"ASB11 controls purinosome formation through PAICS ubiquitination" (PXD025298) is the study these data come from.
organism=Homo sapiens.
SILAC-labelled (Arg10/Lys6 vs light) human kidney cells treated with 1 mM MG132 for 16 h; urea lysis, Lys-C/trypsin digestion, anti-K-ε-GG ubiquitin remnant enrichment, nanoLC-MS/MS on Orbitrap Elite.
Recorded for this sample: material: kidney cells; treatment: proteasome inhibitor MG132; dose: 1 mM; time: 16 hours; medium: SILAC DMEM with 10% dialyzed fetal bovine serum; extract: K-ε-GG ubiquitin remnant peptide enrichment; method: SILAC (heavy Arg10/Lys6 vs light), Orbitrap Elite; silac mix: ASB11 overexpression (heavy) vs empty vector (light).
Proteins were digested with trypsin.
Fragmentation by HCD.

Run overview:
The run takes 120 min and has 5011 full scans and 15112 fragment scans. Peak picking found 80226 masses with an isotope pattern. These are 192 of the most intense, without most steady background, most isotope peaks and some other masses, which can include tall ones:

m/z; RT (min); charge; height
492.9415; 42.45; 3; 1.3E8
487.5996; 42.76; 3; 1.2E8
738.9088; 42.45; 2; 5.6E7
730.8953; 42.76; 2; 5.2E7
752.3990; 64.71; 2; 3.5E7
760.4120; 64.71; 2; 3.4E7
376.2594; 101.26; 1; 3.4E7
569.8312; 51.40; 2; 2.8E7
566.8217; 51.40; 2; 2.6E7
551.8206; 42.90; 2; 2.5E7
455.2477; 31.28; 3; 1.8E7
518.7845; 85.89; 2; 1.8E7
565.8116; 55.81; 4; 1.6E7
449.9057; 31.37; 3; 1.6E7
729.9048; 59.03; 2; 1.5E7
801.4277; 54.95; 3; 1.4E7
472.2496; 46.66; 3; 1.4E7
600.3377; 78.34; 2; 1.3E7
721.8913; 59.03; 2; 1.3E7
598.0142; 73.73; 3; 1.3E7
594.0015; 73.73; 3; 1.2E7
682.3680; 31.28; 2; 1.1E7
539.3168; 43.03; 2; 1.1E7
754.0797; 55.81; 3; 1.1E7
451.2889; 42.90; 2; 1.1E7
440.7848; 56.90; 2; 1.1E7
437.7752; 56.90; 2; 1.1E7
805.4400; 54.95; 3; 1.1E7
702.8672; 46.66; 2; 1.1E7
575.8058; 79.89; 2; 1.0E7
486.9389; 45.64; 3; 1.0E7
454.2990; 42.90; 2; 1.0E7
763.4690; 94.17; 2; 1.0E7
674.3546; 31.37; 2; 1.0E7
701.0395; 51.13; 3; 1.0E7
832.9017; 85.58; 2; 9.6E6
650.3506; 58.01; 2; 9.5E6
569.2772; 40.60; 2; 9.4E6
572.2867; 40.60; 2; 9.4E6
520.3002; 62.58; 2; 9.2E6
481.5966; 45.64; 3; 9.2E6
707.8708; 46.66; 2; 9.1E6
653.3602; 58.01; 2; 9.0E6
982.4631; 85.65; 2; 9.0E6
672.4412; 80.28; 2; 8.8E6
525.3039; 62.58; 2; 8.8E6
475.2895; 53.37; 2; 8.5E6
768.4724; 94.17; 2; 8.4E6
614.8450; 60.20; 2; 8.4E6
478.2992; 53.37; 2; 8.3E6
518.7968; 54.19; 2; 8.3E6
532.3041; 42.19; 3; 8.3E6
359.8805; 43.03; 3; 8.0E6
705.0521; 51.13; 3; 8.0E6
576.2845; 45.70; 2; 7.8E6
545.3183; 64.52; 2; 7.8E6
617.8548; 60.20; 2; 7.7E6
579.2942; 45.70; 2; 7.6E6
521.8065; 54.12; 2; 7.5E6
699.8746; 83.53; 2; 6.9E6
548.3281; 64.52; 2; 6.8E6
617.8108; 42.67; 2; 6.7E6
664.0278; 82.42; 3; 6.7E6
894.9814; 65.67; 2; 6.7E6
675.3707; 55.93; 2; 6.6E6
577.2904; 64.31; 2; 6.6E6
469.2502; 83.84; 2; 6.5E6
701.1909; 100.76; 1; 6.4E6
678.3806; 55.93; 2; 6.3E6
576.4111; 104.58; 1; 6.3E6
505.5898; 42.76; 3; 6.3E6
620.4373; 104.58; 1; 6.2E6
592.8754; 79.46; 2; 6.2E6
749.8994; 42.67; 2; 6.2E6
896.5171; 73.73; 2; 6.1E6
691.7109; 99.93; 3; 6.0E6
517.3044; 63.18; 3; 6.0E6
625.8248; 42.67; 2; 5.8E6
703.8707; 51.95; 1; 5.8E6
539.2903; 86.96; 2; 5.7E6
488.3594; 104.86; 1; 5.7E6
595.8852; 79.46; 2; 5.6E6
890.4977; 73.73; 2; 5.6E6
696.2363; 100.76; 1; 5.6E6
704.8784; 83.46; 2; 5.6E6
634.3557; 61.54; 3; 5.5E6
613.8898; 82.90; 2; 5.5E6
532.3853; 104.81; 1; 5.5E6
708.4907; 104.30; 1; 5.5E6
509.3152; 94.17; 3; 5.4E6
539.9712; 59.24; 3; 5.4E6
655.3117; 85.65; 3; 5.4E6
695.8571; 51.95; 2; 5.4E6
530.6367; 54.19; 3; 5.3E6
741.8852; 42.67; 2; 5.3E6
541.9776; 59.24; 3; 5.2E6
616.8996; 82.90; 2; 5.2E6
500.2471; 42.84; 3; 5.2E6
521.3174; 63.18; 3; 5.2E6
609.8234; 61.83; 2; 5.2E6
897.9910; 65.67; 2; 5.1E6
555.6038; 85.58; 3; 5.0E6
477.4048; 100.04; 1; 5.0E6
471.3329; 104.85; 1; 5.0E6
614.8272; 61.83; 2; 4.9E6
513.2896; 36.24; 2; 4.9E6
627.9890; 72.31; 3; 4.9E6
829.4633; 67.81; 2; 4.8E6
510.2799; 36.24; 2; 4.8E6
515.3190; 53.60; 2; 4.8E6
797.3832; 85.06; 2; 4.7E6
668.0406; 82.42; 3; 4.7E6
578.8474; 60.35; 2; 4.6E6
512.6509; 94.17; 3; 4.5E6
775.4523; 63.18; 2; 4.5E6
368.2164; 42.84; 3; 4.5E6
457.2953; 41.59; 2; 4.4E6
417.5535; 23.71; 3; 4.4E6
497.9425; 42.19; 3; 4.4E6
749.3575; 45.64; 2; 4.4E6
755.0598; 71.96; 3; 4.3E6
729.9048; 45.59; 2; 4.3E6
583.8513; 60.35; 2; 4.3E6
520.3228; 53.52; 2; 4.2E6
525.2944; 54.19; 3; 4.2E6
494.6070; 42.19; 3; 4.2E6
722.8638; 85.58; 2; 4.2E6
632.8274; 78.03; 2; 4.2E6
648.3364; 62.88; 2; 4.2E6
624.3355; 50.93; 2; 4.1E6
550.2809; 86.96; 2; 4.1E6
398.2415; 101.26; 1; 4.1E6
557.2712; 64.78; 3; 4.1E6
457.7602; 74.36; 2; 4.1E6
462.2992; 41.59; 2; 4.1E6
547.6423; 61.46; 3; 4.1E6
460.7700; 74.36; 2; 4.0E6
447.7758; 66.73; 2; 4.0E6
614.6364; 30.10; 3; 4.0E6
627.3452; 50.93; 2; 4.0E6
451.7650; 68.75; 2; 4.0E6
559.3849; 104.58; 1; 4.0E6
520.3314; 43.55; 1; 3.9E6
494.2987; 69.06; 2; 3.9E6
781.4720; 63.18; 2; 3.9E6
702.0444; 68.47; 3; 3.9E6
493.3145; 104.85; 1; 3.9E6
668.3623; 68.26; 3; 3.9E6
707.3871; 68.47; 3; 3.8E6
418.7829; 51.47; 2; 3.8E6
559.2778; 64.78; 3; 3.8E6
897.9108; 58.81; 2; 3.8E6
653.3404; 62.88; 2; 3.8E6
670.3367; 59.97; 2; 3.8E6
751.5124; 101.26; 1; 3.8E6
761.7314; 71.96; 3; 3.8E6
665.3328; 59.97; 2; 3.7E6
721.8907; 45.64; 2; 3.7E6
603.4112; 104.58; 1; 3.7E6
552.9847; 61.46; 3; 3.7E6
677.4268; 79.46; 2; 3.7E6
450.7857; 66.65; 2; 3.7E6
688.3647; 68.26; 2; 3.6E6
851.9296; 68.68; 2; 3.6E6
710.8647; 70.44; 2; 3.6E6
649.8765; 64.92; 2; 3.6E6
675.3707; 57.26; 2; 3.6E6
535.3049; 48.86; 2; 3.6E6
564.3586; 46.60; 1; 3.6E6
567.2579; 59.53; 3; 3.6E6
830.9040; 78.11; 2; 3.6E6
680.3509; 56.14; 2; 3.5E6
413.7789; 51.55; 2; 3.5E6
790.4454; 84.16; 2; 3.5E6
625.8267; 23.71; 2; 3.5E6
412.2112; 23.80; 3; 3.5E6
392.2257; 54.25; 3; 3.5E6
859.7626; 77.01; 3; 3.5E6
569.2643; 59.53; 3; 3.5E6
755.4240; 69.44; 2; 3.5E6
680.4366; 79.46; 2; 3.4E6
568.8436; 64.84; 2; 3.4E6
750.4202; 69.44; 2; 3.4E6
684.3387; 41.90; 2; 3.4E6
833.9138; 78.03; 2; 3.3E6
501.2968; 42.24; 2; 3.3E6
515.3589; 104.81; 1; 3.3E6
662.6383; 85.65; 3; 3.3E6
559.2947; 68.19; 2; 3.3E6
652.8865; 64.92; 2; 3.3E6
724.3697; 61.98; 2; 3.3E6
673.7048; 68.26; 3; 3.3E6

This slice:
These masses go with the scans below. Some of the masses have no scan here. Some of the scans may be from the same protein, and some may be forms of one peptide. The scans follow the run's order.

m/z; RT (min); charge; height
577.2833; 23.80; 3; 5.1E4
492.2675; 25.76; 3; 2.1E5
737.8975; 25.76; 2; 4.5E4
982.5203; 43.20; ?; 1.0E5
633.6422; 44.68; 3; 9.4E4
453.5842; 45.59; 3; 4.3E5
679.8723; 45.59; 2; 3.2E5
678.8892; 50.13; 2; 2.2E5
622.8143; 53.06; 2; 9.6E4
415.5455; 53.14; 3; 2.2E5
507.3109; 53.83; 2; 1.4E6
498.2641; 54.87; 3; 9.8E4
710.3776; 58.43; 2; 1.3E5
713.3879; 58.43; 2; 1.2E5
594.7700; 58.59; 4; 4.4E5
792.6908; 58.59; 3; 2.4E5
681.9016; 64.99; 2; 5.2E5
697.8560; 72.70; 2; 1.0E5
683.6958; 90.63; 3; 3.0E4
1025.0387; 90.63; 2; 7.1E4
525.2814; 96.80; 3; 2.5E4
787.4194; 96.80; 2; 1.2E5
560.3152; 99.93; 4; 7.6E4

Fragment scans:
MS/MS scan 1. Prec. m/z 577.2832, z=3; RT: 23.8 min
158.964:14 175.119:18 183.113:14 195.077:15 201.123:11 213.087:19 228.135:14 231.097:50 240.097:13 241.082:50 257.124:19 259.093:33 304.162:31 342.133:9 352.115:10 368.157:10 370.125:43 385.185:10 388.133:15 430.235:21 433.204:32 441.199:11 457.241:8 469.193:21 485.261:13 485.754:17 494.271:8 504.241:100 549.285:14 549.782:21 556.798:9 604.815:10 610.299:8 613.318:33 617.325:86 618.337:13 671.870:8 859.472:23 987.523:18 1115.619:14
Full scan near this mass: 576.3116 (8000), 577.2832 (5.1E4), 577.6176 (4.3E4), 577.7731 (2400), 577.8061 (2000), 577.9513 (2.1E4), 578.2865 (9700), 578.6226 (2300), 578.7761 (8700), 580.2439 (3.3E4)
Fragment assignments:
y(1)+ +R 175.119
y(2)+ +E 304.162
y(3)+ +E 433.204
y(4)+ +A 504.241
y(5)+ +L 617.325
y(6)+ +K(+114.04) 859.472
y(6)++ 430.235
y(7)+ +Q 987.523
y(7)++ 494.271
b(2)+ +EE 259.093
b(3)+ +E 388.133
y(7)-H2O++ 485.261
y(7)-NH3++ 485.754
y(8)-H2O++ 549.285
y(8)-NH3++ 549.782
y(9)-H2O++ 613.318
b(2)-H2O+ 241.082
b(3)-H2O+ 370.125
b(4)-H2O+ 469.193
a(2)+ 231.097
internal VQ 228.135
internal QQ 257.124
internal QQQ 385.185
y(5)+ M+1 618.337
Match: EEEVQQQK(+114.04)LAEER
Confidence in the match: very strong, 99%

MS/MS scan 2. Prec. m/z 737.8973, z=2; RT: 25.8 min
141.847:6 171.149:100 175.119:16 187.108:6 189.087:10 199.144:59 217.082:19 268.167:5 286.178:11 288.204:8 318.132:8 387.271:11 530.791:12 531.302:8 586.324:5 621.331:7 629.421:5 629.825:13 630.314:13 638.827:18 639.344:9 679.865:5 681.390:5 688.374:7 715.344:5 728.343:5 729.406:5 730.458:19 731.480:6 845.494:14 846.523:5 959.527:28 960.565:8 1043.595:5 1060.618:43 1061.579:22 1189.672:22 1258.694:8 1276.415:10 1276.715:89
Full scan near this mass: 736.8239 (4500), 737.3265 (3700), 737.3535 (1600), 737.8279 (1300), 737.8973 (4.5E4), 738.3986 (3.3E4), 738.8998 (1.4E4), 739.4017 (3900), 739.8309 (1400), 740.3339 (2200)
Fragment assignments:
y(1)+ +R 175.119
y(2)+ +L 288.204
y(3)+ +V 387.271
y(4)+ +K(+114.04) 629.421
y(5)+ +T 730.458
y(6)+ +D 845.494
y(7)+ +N 959.527
y(8)++ +T 530.791
y(10)++ +SE 638.827
y(11)++ +V 688.374
b(2)+ +VV 199.144
b(3)+ +S 286.178
b(6)+ +ETN 630.314
y(10)-H2O++ 629.825
y(11)-NH3++ 679.865
b(3)-H2O+ 268.167
a(2)+ 171.149
internal VS 187.108
internal SE-CO 189.087
internal SE 217.082
internal SET 318.132
y(8)++ M+1 531.302
Match: VVSETNDTK(+114.04)VLR
Confidence in the match: very strong, 99%

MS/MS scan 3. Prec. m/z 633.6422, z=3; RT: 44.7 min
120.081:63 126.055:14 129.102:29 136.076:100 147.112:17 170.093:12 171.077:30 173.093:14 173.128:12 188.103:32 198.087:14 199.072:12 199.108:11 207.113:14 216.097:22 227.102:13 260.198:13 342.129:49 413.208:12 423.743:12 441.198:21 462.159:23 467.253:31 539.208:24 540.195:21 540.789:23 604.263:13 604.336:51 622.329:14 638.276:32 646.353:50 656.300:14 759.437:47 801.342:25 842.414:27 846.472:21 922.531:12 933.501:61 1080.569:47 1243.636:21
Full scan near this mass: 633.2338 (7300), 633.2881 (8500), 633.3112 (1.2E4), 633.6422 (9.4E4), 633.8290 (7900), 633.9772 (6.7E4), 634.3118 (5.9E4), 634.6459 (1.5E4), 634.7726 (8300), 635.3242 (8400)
Fragment assignments:
y(1)+ +K 147.112
y(2)+ +L 260.198
y(5)+ +SEQ 604.336
y(6)+ +K(+114.04) 846.472
y(6)++ 423.743
y(7)+ +S 933.501
y(7)++ 467.253
y(8)+ +F 1080.569
y(8)++ 540.789
y(9)+ +Y 1243.636
y(9)++ 622.329
y(13)++ 842.414
b(2)+ +QS 216.097
b(6)+ 656.300
y(1)-H2O+ 129.102
b(2)-H2O+ 198.087
b(2)-NH3+ 199.072
b(5)-H2O+ 539.208
b(5)-NH3+ 540.195
b(6)-H2O+ 638.276
b(7)-H2O+ 801.342
a(2)+ 188.103
internal PE-CO 199.108
internal PE 227.102
internal PED 342.129
internal PEDV 441.198
internal PEDVY 604.263
immonium F 120.081
immonium Y 136.076
Match: QSPEDVYFSK(+114.04)SEQLK
Confidence in the match: very strong, 99%

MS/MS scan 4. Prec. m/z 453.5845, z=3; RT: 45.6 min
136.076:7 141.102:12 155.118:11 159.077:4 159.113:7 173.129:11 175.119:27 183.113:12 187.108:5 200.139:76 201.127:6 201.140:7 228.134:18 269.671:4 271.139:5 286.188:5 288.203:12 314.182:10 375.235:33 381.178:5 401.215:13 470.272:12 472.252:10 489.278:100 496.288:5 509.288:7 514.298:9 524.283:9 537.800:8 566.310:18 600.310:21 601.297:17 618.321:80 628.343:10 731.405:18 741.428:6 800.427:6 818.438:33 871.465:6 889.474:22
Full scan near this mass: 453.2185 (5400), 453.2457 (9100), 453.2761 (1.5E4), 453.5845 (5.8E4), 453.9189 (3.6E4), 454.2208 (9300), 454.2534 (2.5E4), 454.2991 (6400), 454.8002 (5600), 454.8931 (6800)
Fragment assignments:
y(1)+ +R 175.119
y(2)+ +L 288.203
y(3)+ +S 375.235
y(4)+ +N 489.278
y(5)+ +E 618.321
y(6)+ +L 731.405
y(7)+ +S 818.438
y(8)+ +A 889.474
y(9)++ +K(+114.04) 566.310
b(2)+ +NL 228.134
b(3)+ +K(+114.04) 470.272
b(5)+ +AS 628.343
b(6)+ +L 741.428
y(4)-NH3+ 472.252
y(5)-H2O+ 600.310
y(5)-NH3+ 601.297
y(7)-H2O+ 800.427
y(8)-H2O+ 871.465
b(4)-NH3+ 524.283
a(2)+ 200.139
internal AS 159.077
internal SL-CO 173.129
internal SL-H2O 183.113
internal SL 201.127
internal K(+114.04)A-CO 286.188
internal K(+114.04)A 314.182
internal K(+114.04)AS 401.215
internal LK(+114.04)AS 514.298
a(2)+ M+1 201.140
Match: NLK(+114.04)ASLENSLR
Confidence in the match: very strong, 99%

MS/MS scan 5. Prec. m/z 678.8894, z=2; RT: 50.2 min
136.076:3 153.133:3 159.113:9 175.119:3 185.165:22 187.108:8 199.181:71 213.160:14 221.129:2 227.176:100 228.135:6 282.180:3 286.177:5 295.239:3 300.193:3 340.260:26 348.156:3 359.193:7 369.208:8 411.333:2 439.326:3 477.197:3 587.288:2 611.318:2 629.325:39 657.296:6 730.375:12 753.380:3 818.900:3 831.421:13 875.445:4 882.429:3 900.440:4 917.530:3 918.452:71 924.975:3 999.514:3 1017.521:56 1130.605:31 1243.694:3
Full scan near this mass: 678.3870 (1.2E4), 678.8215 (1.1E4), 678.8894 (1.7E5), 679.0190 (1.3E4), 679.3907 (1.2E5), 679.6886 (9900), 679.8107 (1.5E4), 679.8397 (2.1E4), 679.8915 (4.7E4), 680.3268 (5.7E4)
Fragment assignments:
y(1)+ +K(+6.02) 153.133
y(3)+ +SE 369.208
y(5)+ +PY 629.325
y(6)+ +T 730.375
y(7)+ +T 831.421
y(8)+ +S 918.452
y(9)+ +V 1017.521
y(10)+ +I 1130.605
y(11)+ +L 1243.694
b(2)+ +LL 227.176
b(3)+ +I 340.260
b(4)+ +V 439.326
y(5)-H2O+ 611.318
y(8)-H2O+ 900.440
y(9)-H2O+ 999.514
a(2)+ 199.181
a(4)+ 411.333
internal VS-CO 159.113
internal IV-CO 185.165
internal VS 187.108
internal IV 213.160
internal IVS-H2O 282.180
internal IVS 300.193
internal PYS 348.156
internal PYSE 477.197
immonium Y 136.076
Match: LLIVSTTPYSEK(+6.02)
Confidence in the match: very strong, 99%

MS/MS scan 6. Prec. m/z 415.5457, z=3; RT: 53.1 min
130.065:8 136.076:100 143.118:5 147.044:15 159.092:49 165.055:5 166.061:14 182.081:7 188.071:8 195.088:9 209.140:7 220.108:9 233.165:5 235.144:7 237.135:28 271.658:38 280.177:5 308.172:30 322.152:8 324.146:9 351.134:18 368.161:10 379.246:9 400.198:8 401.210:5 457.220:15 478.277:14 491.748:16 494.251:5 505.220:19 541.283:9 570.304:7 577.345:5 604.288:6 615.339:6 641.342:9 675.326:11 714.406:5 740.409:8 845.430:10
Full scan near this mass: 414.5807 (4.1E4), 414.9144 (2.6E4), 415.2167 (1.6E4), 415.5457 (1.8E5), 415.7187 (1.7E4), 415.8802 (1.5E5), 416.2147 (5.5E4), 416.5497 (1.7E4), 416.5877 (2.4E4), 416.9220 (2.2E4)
Fragment assignments:
y(1)+ +Y 182.081
y(2)+ +W 368.161
y(3)+ +H 505.220
y(4)+ +V 604.288
y(5)+ +A 675.326
y(7)+ +GI 845.430
y(8)++ +H 491.748
y(9)++ +V 541.283
b(3)+ +YVH 400.198
b(4)+ +G 457.220
b(5)+ +I 570.304
b(6)+ +A 641.342
b(7)+ +V 740.409
b(4)-H2O++ 220.108
a(2)+ 235.144
internal HG 195.088
internal VH-CO 209.140
internal VH 237.135
internal HGI 308.172
internal HW 324.146
internal AVHW 494.251
immonium Y 136.076
immonium W 159.092
Match: YVHGIAVHWY
Confidence in the match: very strong, 99%

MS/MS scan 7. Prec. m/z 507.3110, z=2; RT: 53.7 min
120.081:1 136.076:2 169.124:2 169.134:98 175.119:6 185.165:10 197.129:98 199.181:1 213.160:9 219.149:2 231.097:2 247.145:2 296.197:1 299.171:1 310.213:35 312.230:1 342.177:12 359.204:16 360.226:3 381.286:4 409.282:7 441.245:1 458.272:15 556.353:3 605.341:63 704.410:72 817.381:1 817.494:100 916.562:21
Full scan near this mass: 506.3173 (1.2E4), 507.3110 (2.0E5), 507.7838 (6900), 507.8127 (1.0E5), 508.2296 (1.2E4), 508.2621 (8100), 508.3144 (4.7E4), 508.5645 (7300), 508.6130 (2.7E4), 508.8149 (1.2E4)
Fragment assignments:
y(1)+ +R 175.119
y(3)+ +PS 359.204
y(4)+ +V 458.272
y(5)+ +F 605.341
y(6)+ +V 704.410
y(7)+ +I 817.494
y(8)+ +V 916.562
b(2)+ +PV 197.129
b(3)+ +I 310.213
b(4)+ +V 409.282
b(5)+ +F 556.353
y(3)-NH3+ 342.177
y(4)-NH3+ 441.245
a(2)+ 169.134
a(4)+ 381.286
internal VI-CO 185.165
internal VI 213.160
internal VF-CO 219.149
internal VF 247.145
internal VIV 312.230
internal IVF 360.226
immonium F 120.081
Match: PVIVFVPSR
Confidence in the match: very strong, 99%

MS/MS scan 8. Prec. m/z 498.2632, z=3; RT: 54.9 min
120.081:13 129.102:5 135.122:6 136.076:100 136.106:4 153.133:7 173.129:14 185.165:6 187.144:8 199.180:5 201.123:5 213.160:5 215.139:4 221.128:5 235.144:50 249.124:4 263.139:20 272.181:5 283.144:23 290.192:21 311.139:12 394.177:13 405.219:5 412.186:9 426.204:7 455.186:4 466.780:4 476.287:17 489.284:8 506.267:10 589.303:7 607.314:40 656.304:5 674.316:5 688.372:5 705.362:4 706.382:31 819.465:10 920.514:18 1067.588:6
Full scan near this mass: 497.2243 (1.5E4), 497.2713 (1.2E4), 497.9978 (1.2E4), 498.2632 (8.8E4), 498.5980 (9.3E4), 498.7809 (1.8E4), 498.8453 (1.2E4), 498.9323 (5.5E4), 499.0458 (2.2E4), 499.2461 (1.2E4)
Fragment assignments:
y(1)+ +K(+6.02) 153.133
y(2)+ +H 290.192
y(3)+ +D 405.219
y(4)+ +T 506.267
y(5)+ +T 607.314
y(6)+ +V 706.382
y(7)+ +I 819.465
y(8)+ +T 920.514
y(9)+ +F 1067.588
b(2)+ +YV 263.139
b(3)+ +Y 426.204
b(5)+ +FT 674.316
y(1)-H2O+ 135.122
y(1)-NH3+ 136.106
y(2)-H2O+ 272.181
y(5)-H2O+ 589.303
y(6)-H2O+ 688.372
b(5)-H2O+ 656.304
a(2)+ 235.144
internal VT-CO 173.129
internal IV-CO 185.165
internal TI-CO 187.144
internal VT 201.123
internal IV 213.160
internal TI 215.139
internal FT-CO 221.128
internal FT 249.124
internal YF-CO 283.144
internal YF 311.139
internal YFT-H2O 394.177
internal YFT 412.186
internal TTDH 455.186
immonium F 120.081
immonium Y 136.076
Match: YVYFTIVTTDHK(+6.02)
Confidence in the match: very strong, 99%

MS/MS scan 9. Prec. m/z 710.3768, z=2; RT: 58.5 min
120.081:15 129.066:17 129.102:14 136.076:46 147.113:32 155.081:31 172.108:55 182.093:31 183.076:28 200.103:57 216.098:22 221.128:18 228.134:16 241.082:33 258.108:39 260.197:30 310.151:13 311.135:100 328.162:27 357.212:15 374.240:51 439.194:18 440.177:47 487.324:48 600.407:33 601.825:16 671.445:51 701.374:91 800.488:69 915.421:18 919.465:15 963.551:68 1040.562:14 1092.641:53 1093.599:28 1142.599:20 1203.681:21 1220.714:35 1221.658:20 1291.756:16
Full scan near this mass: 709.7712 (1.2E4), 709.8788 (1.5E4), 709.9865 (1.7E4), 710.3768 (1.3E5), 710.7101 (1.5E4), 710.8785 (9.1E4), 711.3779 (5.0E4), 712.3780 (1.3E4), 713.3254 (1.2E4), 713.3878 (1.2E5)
Fragment assignments:
y(1)+ +K 147.113
y(2)+ +I 260.197
y(3)+ +N 374.240
y(4)+ +L 487.324
y(5)+ +L 600.407
y(6)+ +A 671.445
y(7)+ +E 800.488
y(8)+ +Y 963.551
b(2)+ +QA 200.103
b(3)+ +Q 328.162
y(1)-H2O+ 129.102
y(3)-NH3+ 357.212
y(10)-H2O++ 601.825
b(2)-H2O+ 182.093
b(2)-NH3+ 183.076
b(3)-H2O+ 310.151
b(3)-NH3+ 311.135
b(4)-H2O+ 439.194
b(4)-NH3+ 440.177
b(8)-H2O+ 915.421
a(2)+ 172.108
precursor-H2O++ 701.374
internal LN 228.134
internal QE 258.108
immonium Y 136.076
Match: QAQEYEALLNIK
Confidence in the match: very strong, 99%

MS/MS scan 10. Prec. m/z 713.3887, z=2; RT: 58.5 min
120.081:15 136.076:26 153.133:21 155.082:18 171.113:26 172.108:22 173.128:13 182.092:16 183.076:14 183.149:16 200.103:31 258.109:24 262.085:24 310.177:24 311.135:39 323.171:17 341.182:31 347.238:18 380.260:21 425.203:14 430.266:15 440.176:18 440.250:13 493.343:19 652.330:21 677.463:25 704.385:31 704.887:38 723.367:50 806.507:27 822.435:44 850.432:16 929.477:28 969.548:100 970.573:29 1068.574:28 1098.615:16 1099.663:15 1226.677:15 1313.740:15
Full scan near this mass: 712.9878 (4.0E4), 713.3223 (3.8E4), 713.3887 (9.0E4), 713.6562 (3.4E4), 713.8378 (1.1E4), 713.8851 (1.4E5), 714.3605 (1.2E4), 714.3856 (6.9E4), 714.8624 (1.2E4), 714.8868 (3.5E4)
Relative to scan 9, this peptide measures about 6.02 Da heavier. Recurring here: scan 9's b(2)+. Moved by the same mass: scan 9's y(1)+ to 153.133, y(3)+ to 380.260, y(4)+ to 493.343, y(6)+ to 677.463, y(7)+ to 806.507.
Fragment assignments:
y(1)+ +K(+6.02) 153.133
y(3)+ +NI 380.260
y(4)+ +L 493.343
y(6)+ +AL 677.463
y(7)+ +E 806.507
y(9)+ +EY 1098.615
y(10)+ +Q 1226.677
b(2)+ +QA 200.103
b(2)-H2O+ 182.092
b(2)-NH3+ 183.076
b(3)-NH3+ 311.135
b(4)-NH3+ 440.176
a(2)+ 172.108
precursor-H2O++ 704.385
internal QE 258.109
immonium Y 136.076
precursor-H2O++ M+1 704.887
Match: QAQEYEALLNIK(+6.02)
Confidence in the match: very strong, 99%

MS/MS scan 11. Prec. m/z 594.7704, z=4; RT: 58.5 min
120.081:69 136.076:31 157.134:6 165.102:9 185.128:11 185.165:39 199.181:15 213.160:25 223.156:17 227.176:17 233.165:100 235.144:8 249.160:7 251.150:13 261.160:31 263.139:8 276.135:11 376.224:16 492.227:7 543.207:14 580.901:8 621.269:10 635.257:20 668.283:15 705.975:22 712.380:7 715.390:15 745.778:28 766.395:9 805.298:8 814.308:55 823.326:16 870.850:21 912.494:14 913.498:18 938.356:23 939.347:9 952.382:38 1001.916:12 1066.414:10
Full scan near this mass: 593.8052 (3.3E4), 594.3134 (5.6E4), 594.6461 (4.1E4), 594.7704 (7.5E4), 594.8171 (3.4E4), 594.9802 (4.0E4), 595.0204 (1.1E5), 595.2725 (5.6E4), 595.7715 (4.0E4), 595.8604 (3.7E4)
Fragment assignments:
y(1)+ +R(+10.01) 185.128
y(3)+ +FC(+57.02) 492.227
y(4)+ +E 621.269
y(6)+ +SD 823.326
y(7)+ +D 938.356
y(8)+ +Q 1066.414
y(12)++ 745.778
y(13)++ +H 814.308
y(13)+++ 543.207
y(14)++ +L 870.850
y(14)+++ 580.901
y(15)++ +Y 952.382
y(15)+++ 635.257
y(16)++ +V 1001.916
y(16)+++ 668.283
y(17)+++ +L 705.975
b(2)+ +FL 261.160
a(2)+ 233.165
internal LV-CO 185.165
internal LL-CO 199.181
internal LV 213.160
internal LH-CO 223.156
internal LL 227.176
internal VY-CO 235.144
internal LH 251.150
internal VY 263.139
internal LVY 376.224
immonium F 120.081
immonium Y 136.076
y(7)+ M+1 939.347
Match: FLLVYLHGDDHQDSDEFC(+57.02)R(+10.01)
Confidence in the match: very strong, 99%

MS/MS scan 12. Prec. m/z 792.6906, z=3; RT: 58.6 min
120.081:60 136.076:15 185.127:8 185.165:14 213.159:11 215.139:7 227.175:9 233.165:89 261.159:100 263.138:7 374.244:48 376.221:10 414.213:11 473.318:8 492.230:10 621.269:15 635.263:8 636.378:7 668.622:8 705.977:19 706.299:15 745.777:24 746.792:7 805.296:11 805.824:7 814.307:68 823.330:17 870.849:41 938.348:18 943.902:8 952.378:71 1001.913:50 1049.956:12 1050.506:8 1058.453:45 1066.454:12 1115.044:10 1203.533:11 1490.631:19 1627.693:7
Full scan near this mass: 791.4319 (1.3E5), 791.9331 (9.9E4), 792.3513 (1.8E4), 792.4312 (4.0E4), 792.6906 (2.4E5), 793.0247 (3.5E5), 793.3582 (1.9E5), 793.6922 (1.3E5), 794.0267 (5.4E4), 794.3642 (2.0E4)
Same neutral mass as scan 11, in a different charge state and at about the same time. Recurring here: that scan's y(6)+, y(7)+, y(12)++, y(13)++, y(14)++, y(15)++, y(16)++ and y(17)+++.
Fragment assignments:
y(1)+ +R(+10.01) 185.127
y(3)+ +FC(+57.02) 492.230
y(4)+ +E 621.269
y(6)+ +SD 823.330
y(7)+ +D 938.348
y(12)++ 745.777
y(13)++ +H 814.307
y(14)++ +L 870.849
y(15)++ +Y 952.378
y(16)++ +V 1001.913
y(17)++ +L 1058.453
y(17)+++ 705.977
b(2)+ +FL 261.159
b(3)+ +L 374.244
b(4)+ +V 473.318
b(5)+ +Y 636.378
y(17)-NH3++ 1049.956
a(2)+ 233.165
internal LV-CO 185.165
internal LV 213.159
internal LL 227.175
internal VY 263.138
internal LVY 376.221
internal YLH 414.213
immonium F 120.081
immonium Y 136.076
Match: FLLVYLHGDDHQDSDEFC(+57.02)R(+10.01)
Confidence in the match: very strong, 99%

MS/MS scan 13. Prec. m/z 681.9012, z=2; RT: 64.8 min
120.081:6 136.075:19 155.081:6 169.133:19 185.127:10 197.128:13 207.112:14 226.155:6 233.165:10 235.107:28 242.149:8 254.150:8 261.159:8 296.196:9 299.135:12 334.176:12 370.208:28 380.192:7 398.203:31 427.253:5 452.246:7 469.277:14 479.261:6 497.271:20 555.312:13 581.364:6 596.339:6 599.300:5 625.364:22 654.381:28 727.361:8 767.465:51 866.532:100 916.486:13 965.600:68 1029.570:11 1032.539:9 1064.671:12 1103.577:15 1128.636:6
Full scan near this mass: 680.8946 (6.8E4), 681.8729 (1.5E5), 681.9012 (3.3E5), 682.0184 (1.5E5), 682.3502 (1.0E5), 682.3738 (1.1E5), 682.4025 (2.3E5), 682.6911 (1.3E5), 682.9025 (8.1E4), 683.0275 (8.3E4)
Fragment assignments:
y(1)+ +R(+10.01) 185.127
y(3)+ +LE 427.253
y(4)+ +Q 555.312
y(5)+ +V 654.381
y(6)+ +L 767.465
y(7)+ +V 866.532
y(8)+ +V 965.600
y(9)+ +V 1064.671
y(10)++ +P 581.364
b(4)+ 299.135
b(5)+ +V 398.203
b(6)+ +V 497.271
b(7)+ +V 596.339
b(5)-H2O+ 380.192
b(6)-H2O+ 479.261
a(5)+ 370.208
a(6)+ 469.277
internal GP 155.081
internal PV-CO 169.133
internal PV 197.128
internal QL 242.149
internal GPV 254.150
internal PVV 296.196
Match: SGGPVVVLVQLER(+10.01)
Confidence in the match: very strong, 99%

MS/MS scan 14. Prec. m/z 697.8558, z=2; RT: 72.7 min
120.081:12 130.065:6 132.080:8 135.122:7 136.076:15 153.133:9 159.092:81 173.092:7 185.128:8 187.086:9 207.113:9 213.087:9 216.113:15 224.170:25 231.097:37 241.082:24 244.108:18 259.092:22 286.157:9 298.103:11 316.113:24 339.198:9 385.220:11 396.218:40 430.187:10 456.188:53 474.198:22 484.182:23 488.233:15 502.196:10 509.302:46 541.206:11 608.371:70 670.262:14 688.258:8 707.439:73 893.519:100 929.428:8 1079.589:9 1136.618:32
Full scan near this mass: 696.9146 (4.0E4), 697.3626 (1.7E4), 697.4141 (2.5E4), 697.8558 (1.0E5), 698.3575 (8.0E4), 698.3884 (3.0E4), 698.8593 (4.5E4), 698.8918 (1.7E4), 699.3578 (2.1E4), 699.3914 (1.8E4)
Fragment assignments:
y(1)+ +K(+6.02) 153.133
y(2)+ +A 224.170
y(3)+ +D 339.198
y(4)+ +G 396.218
y(5)+ +I 509.302
y(6)+ +V 608.371
y(7)+ +V 707.439
y(8)+ +W 893.519
y(9)+ +W 1079.589
y(10)+ +G 1136.618
b(2)+ +EE 259.092
b(3)+ +G 316.113
b(4)+ +W 502.196
y(1)-H2O+ 135.122
b(2)-H2O+ 241.082
b(3)-H2O+ 298.103
b(4)-H2O+ 484.182
b(5)-H2O+ 670.262
a(2)+ 231.097
a(4)+ 474.198
internal GW-CO 216.113
internal GW 244.108
internal WV 286.157
internal WVV 385.220
internal GWW 430.187
immonium W 159.092
Match: EEGWWVVIGDAK(+6.02)
Confidence in the match: very strong, 99%

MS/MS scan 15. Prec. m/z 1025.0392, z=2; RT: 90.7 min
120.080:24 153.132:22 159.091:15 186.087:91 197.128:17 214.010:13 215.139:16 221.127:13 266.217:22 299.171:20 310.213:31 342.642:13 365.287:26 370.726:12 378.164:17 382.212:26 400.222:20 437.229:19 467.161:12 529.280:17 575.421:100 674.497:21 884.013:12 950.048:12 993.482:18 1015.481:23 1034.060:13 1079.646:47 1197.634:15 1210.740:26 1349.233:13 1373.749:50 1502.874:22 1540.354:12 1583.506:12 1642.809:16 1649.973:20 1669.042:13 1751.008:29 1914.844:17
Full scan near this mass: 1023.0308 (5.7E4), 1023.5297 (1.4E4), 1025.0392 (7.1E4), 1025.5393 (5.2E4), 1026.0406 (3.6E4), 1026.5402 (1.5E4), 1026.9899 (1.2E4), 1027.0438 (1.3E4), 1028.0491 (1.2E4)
Fragment assignments:
y(1)+ +K(+6.02) 153.132
y(2)+ +I 266.217
y(3)+ +V 365.287
y(5)+ +PI 575.421
y(6)+ +V 674.497
y(9)+ +FEE 1079.646
y(11)+ +YM 1373.749
b(2)+ +AN 186.087
b(3)+ +I 299.171
b(4)+ +T 400.222
b(4)-H2O+ 382.212
b(5)-H2O+ 529.280
internal VP 197.128
internal IT 215.139
internal VPI 310.213
internal TFE 378.164
immonium F 120.080
Match: ANITFEYMFEEVPIVIK(+6.02)
Confidence in the match: very strong, 99%

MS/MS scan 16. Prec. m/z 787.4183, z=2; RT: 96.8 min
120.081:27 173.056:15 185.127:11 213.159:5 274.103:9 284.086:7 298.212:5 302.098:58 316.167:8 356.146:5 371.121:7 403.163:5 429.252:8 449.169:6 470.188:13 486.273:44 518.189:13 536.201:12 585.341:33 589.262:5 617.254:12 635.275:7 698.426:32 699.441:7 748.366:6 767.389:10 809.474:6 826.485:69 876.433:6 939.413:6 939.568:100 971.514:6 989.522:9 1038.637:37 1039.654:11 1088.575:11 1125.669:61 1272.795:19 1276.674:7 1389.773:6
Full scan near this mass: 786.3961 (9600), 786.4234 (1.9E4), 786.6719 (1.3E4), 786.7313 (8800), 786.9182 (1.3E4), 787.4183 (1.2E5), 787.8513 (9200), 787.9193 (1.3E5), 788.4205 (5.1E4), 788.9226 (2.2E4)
Fragment assignments:
y(1)+ +R(+10.01) 185.127
y(2)+ +L 298.212
y(3)+ +M 429.252
y(4)+ +G 486.273
y(5)+ +V 585.341
y(6)+ +L 698.426
y(7)+ +Q 826.485
y(8)+ +L 939.568
y(9)+ +V 1038.637
y(10)+ +S 1125.669
b(2)+ +DG 173.056
b(3)+ +E 302.098
b(4)+ +F 449.169
b(5)+ +S 536.201
b(6)+ +V 635.275
b(10)+ 1088.575
b(3)-H2O+ 284.086
b(5)-H2O+ 518.189
b(6)-H2O+ 617.254
a(3)+ 274.103
internal VL 213.159
immonium F 120.081
y(6)+ M+1 699.441
y(9)+ M+1 1039.654
Match: DGEFSVLQLVGMLR(+10.01)
Confidence in the match: very strong, 99%

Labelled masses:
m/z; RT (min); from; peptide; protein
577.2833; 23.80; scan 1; EEEVQQQK(+114.04)LAEER; FAF2
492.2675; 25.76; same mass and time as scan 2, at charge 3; VVSETNDTK(+114.04)VLR; KRT18 (or a close relative)
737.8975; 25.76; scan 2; VVSETNDTK(+114.04)VLR; KRT18 (or a close relative)
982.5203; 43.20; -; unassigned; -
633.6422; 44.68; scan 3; QSPEDVYFSK(+114.04)SEQLK; EPHA2
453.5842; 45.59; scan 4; NLK(+114.04)ASLENSLR; KRT18 (or a close relative)
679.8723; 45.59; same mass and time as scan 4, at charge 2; NLK(+114.04)ASLENSLR; KRT18 (or a close relative)
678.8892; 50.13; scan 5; LLIVSTTPYSEK(+6.02); RUVBL2
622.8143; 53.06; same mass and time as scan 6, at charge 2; YVHGIAVHWY; GBA1
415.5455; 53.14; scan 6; YVHGIAVHWY; GBA1
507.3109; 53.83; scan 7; PVIVFVPSR; SNRNP200
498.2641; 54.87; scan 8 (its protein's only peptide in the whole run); YVYFTIVTTDHK(+6.02); PHLDA2 (rests on one peptide)
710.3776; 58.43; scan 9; QAQEYEALLNIK; KRT18 (or a close relative)
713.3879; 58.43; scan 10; QAQEYEALLNIK(+6.02); KRT18 (or a close relative)
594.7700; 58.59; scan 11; FLLVYLHGDDHQDSDEFC(+57.02)R(+10.01); FAF2
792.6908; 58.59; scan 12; FLLVYLHGDDHQDSDEFC(+57.02)R(+10.01); FAF2
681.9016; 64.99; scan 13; SGGPVVVLVQLER(+10.01); SNRNP200
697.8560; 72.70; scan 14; EEGWWVVIGDAK(+6.02); SNRNP200
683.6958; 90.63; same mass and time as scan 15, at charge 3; ANITFEYMFEEVPIVIK(+6.02); EIF3H
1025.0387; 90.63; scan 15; ANITFEYMFEEVPIVIK(+6.02); EIF3H
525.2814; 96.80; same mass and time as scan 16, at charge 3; DGEFSVLQLVGMLR(+10.01); EPHA2
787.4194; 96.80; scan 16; DGEFSVLQLVGMLR(+10.01); EPHA2
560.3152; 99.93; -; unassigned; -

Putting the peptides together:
- Scans 1, 11 and 12: 2 peptides of FAS-associated factor 2 (FAF2, Q96CS3). These scans cover residues 172-190 and 322-334 of its 445 residues.
- Scans 2, 4, 9 and 10: 3 peptides of Keratin, type I cytoskeletal 18 (KRT18, P05783). These scans cover residues 315-325, 359-370 and 418-429 of its 430 residues.
- Scans 3 and 16: 2 peptides of Ephrin type-A receptor 2 (EPHA2, P29317). These scans cover residues 569-583 and 708-721 of its 976 residues.
- Scans 7, 13 and 14: 3 peptides of U5 small nuclear ribonucleoprotein 200 kDa helicase (SNRNP200, O75643). These scans cover residues 1558-1566, 2031-2043 and 2061-2072 of its 2136 residues.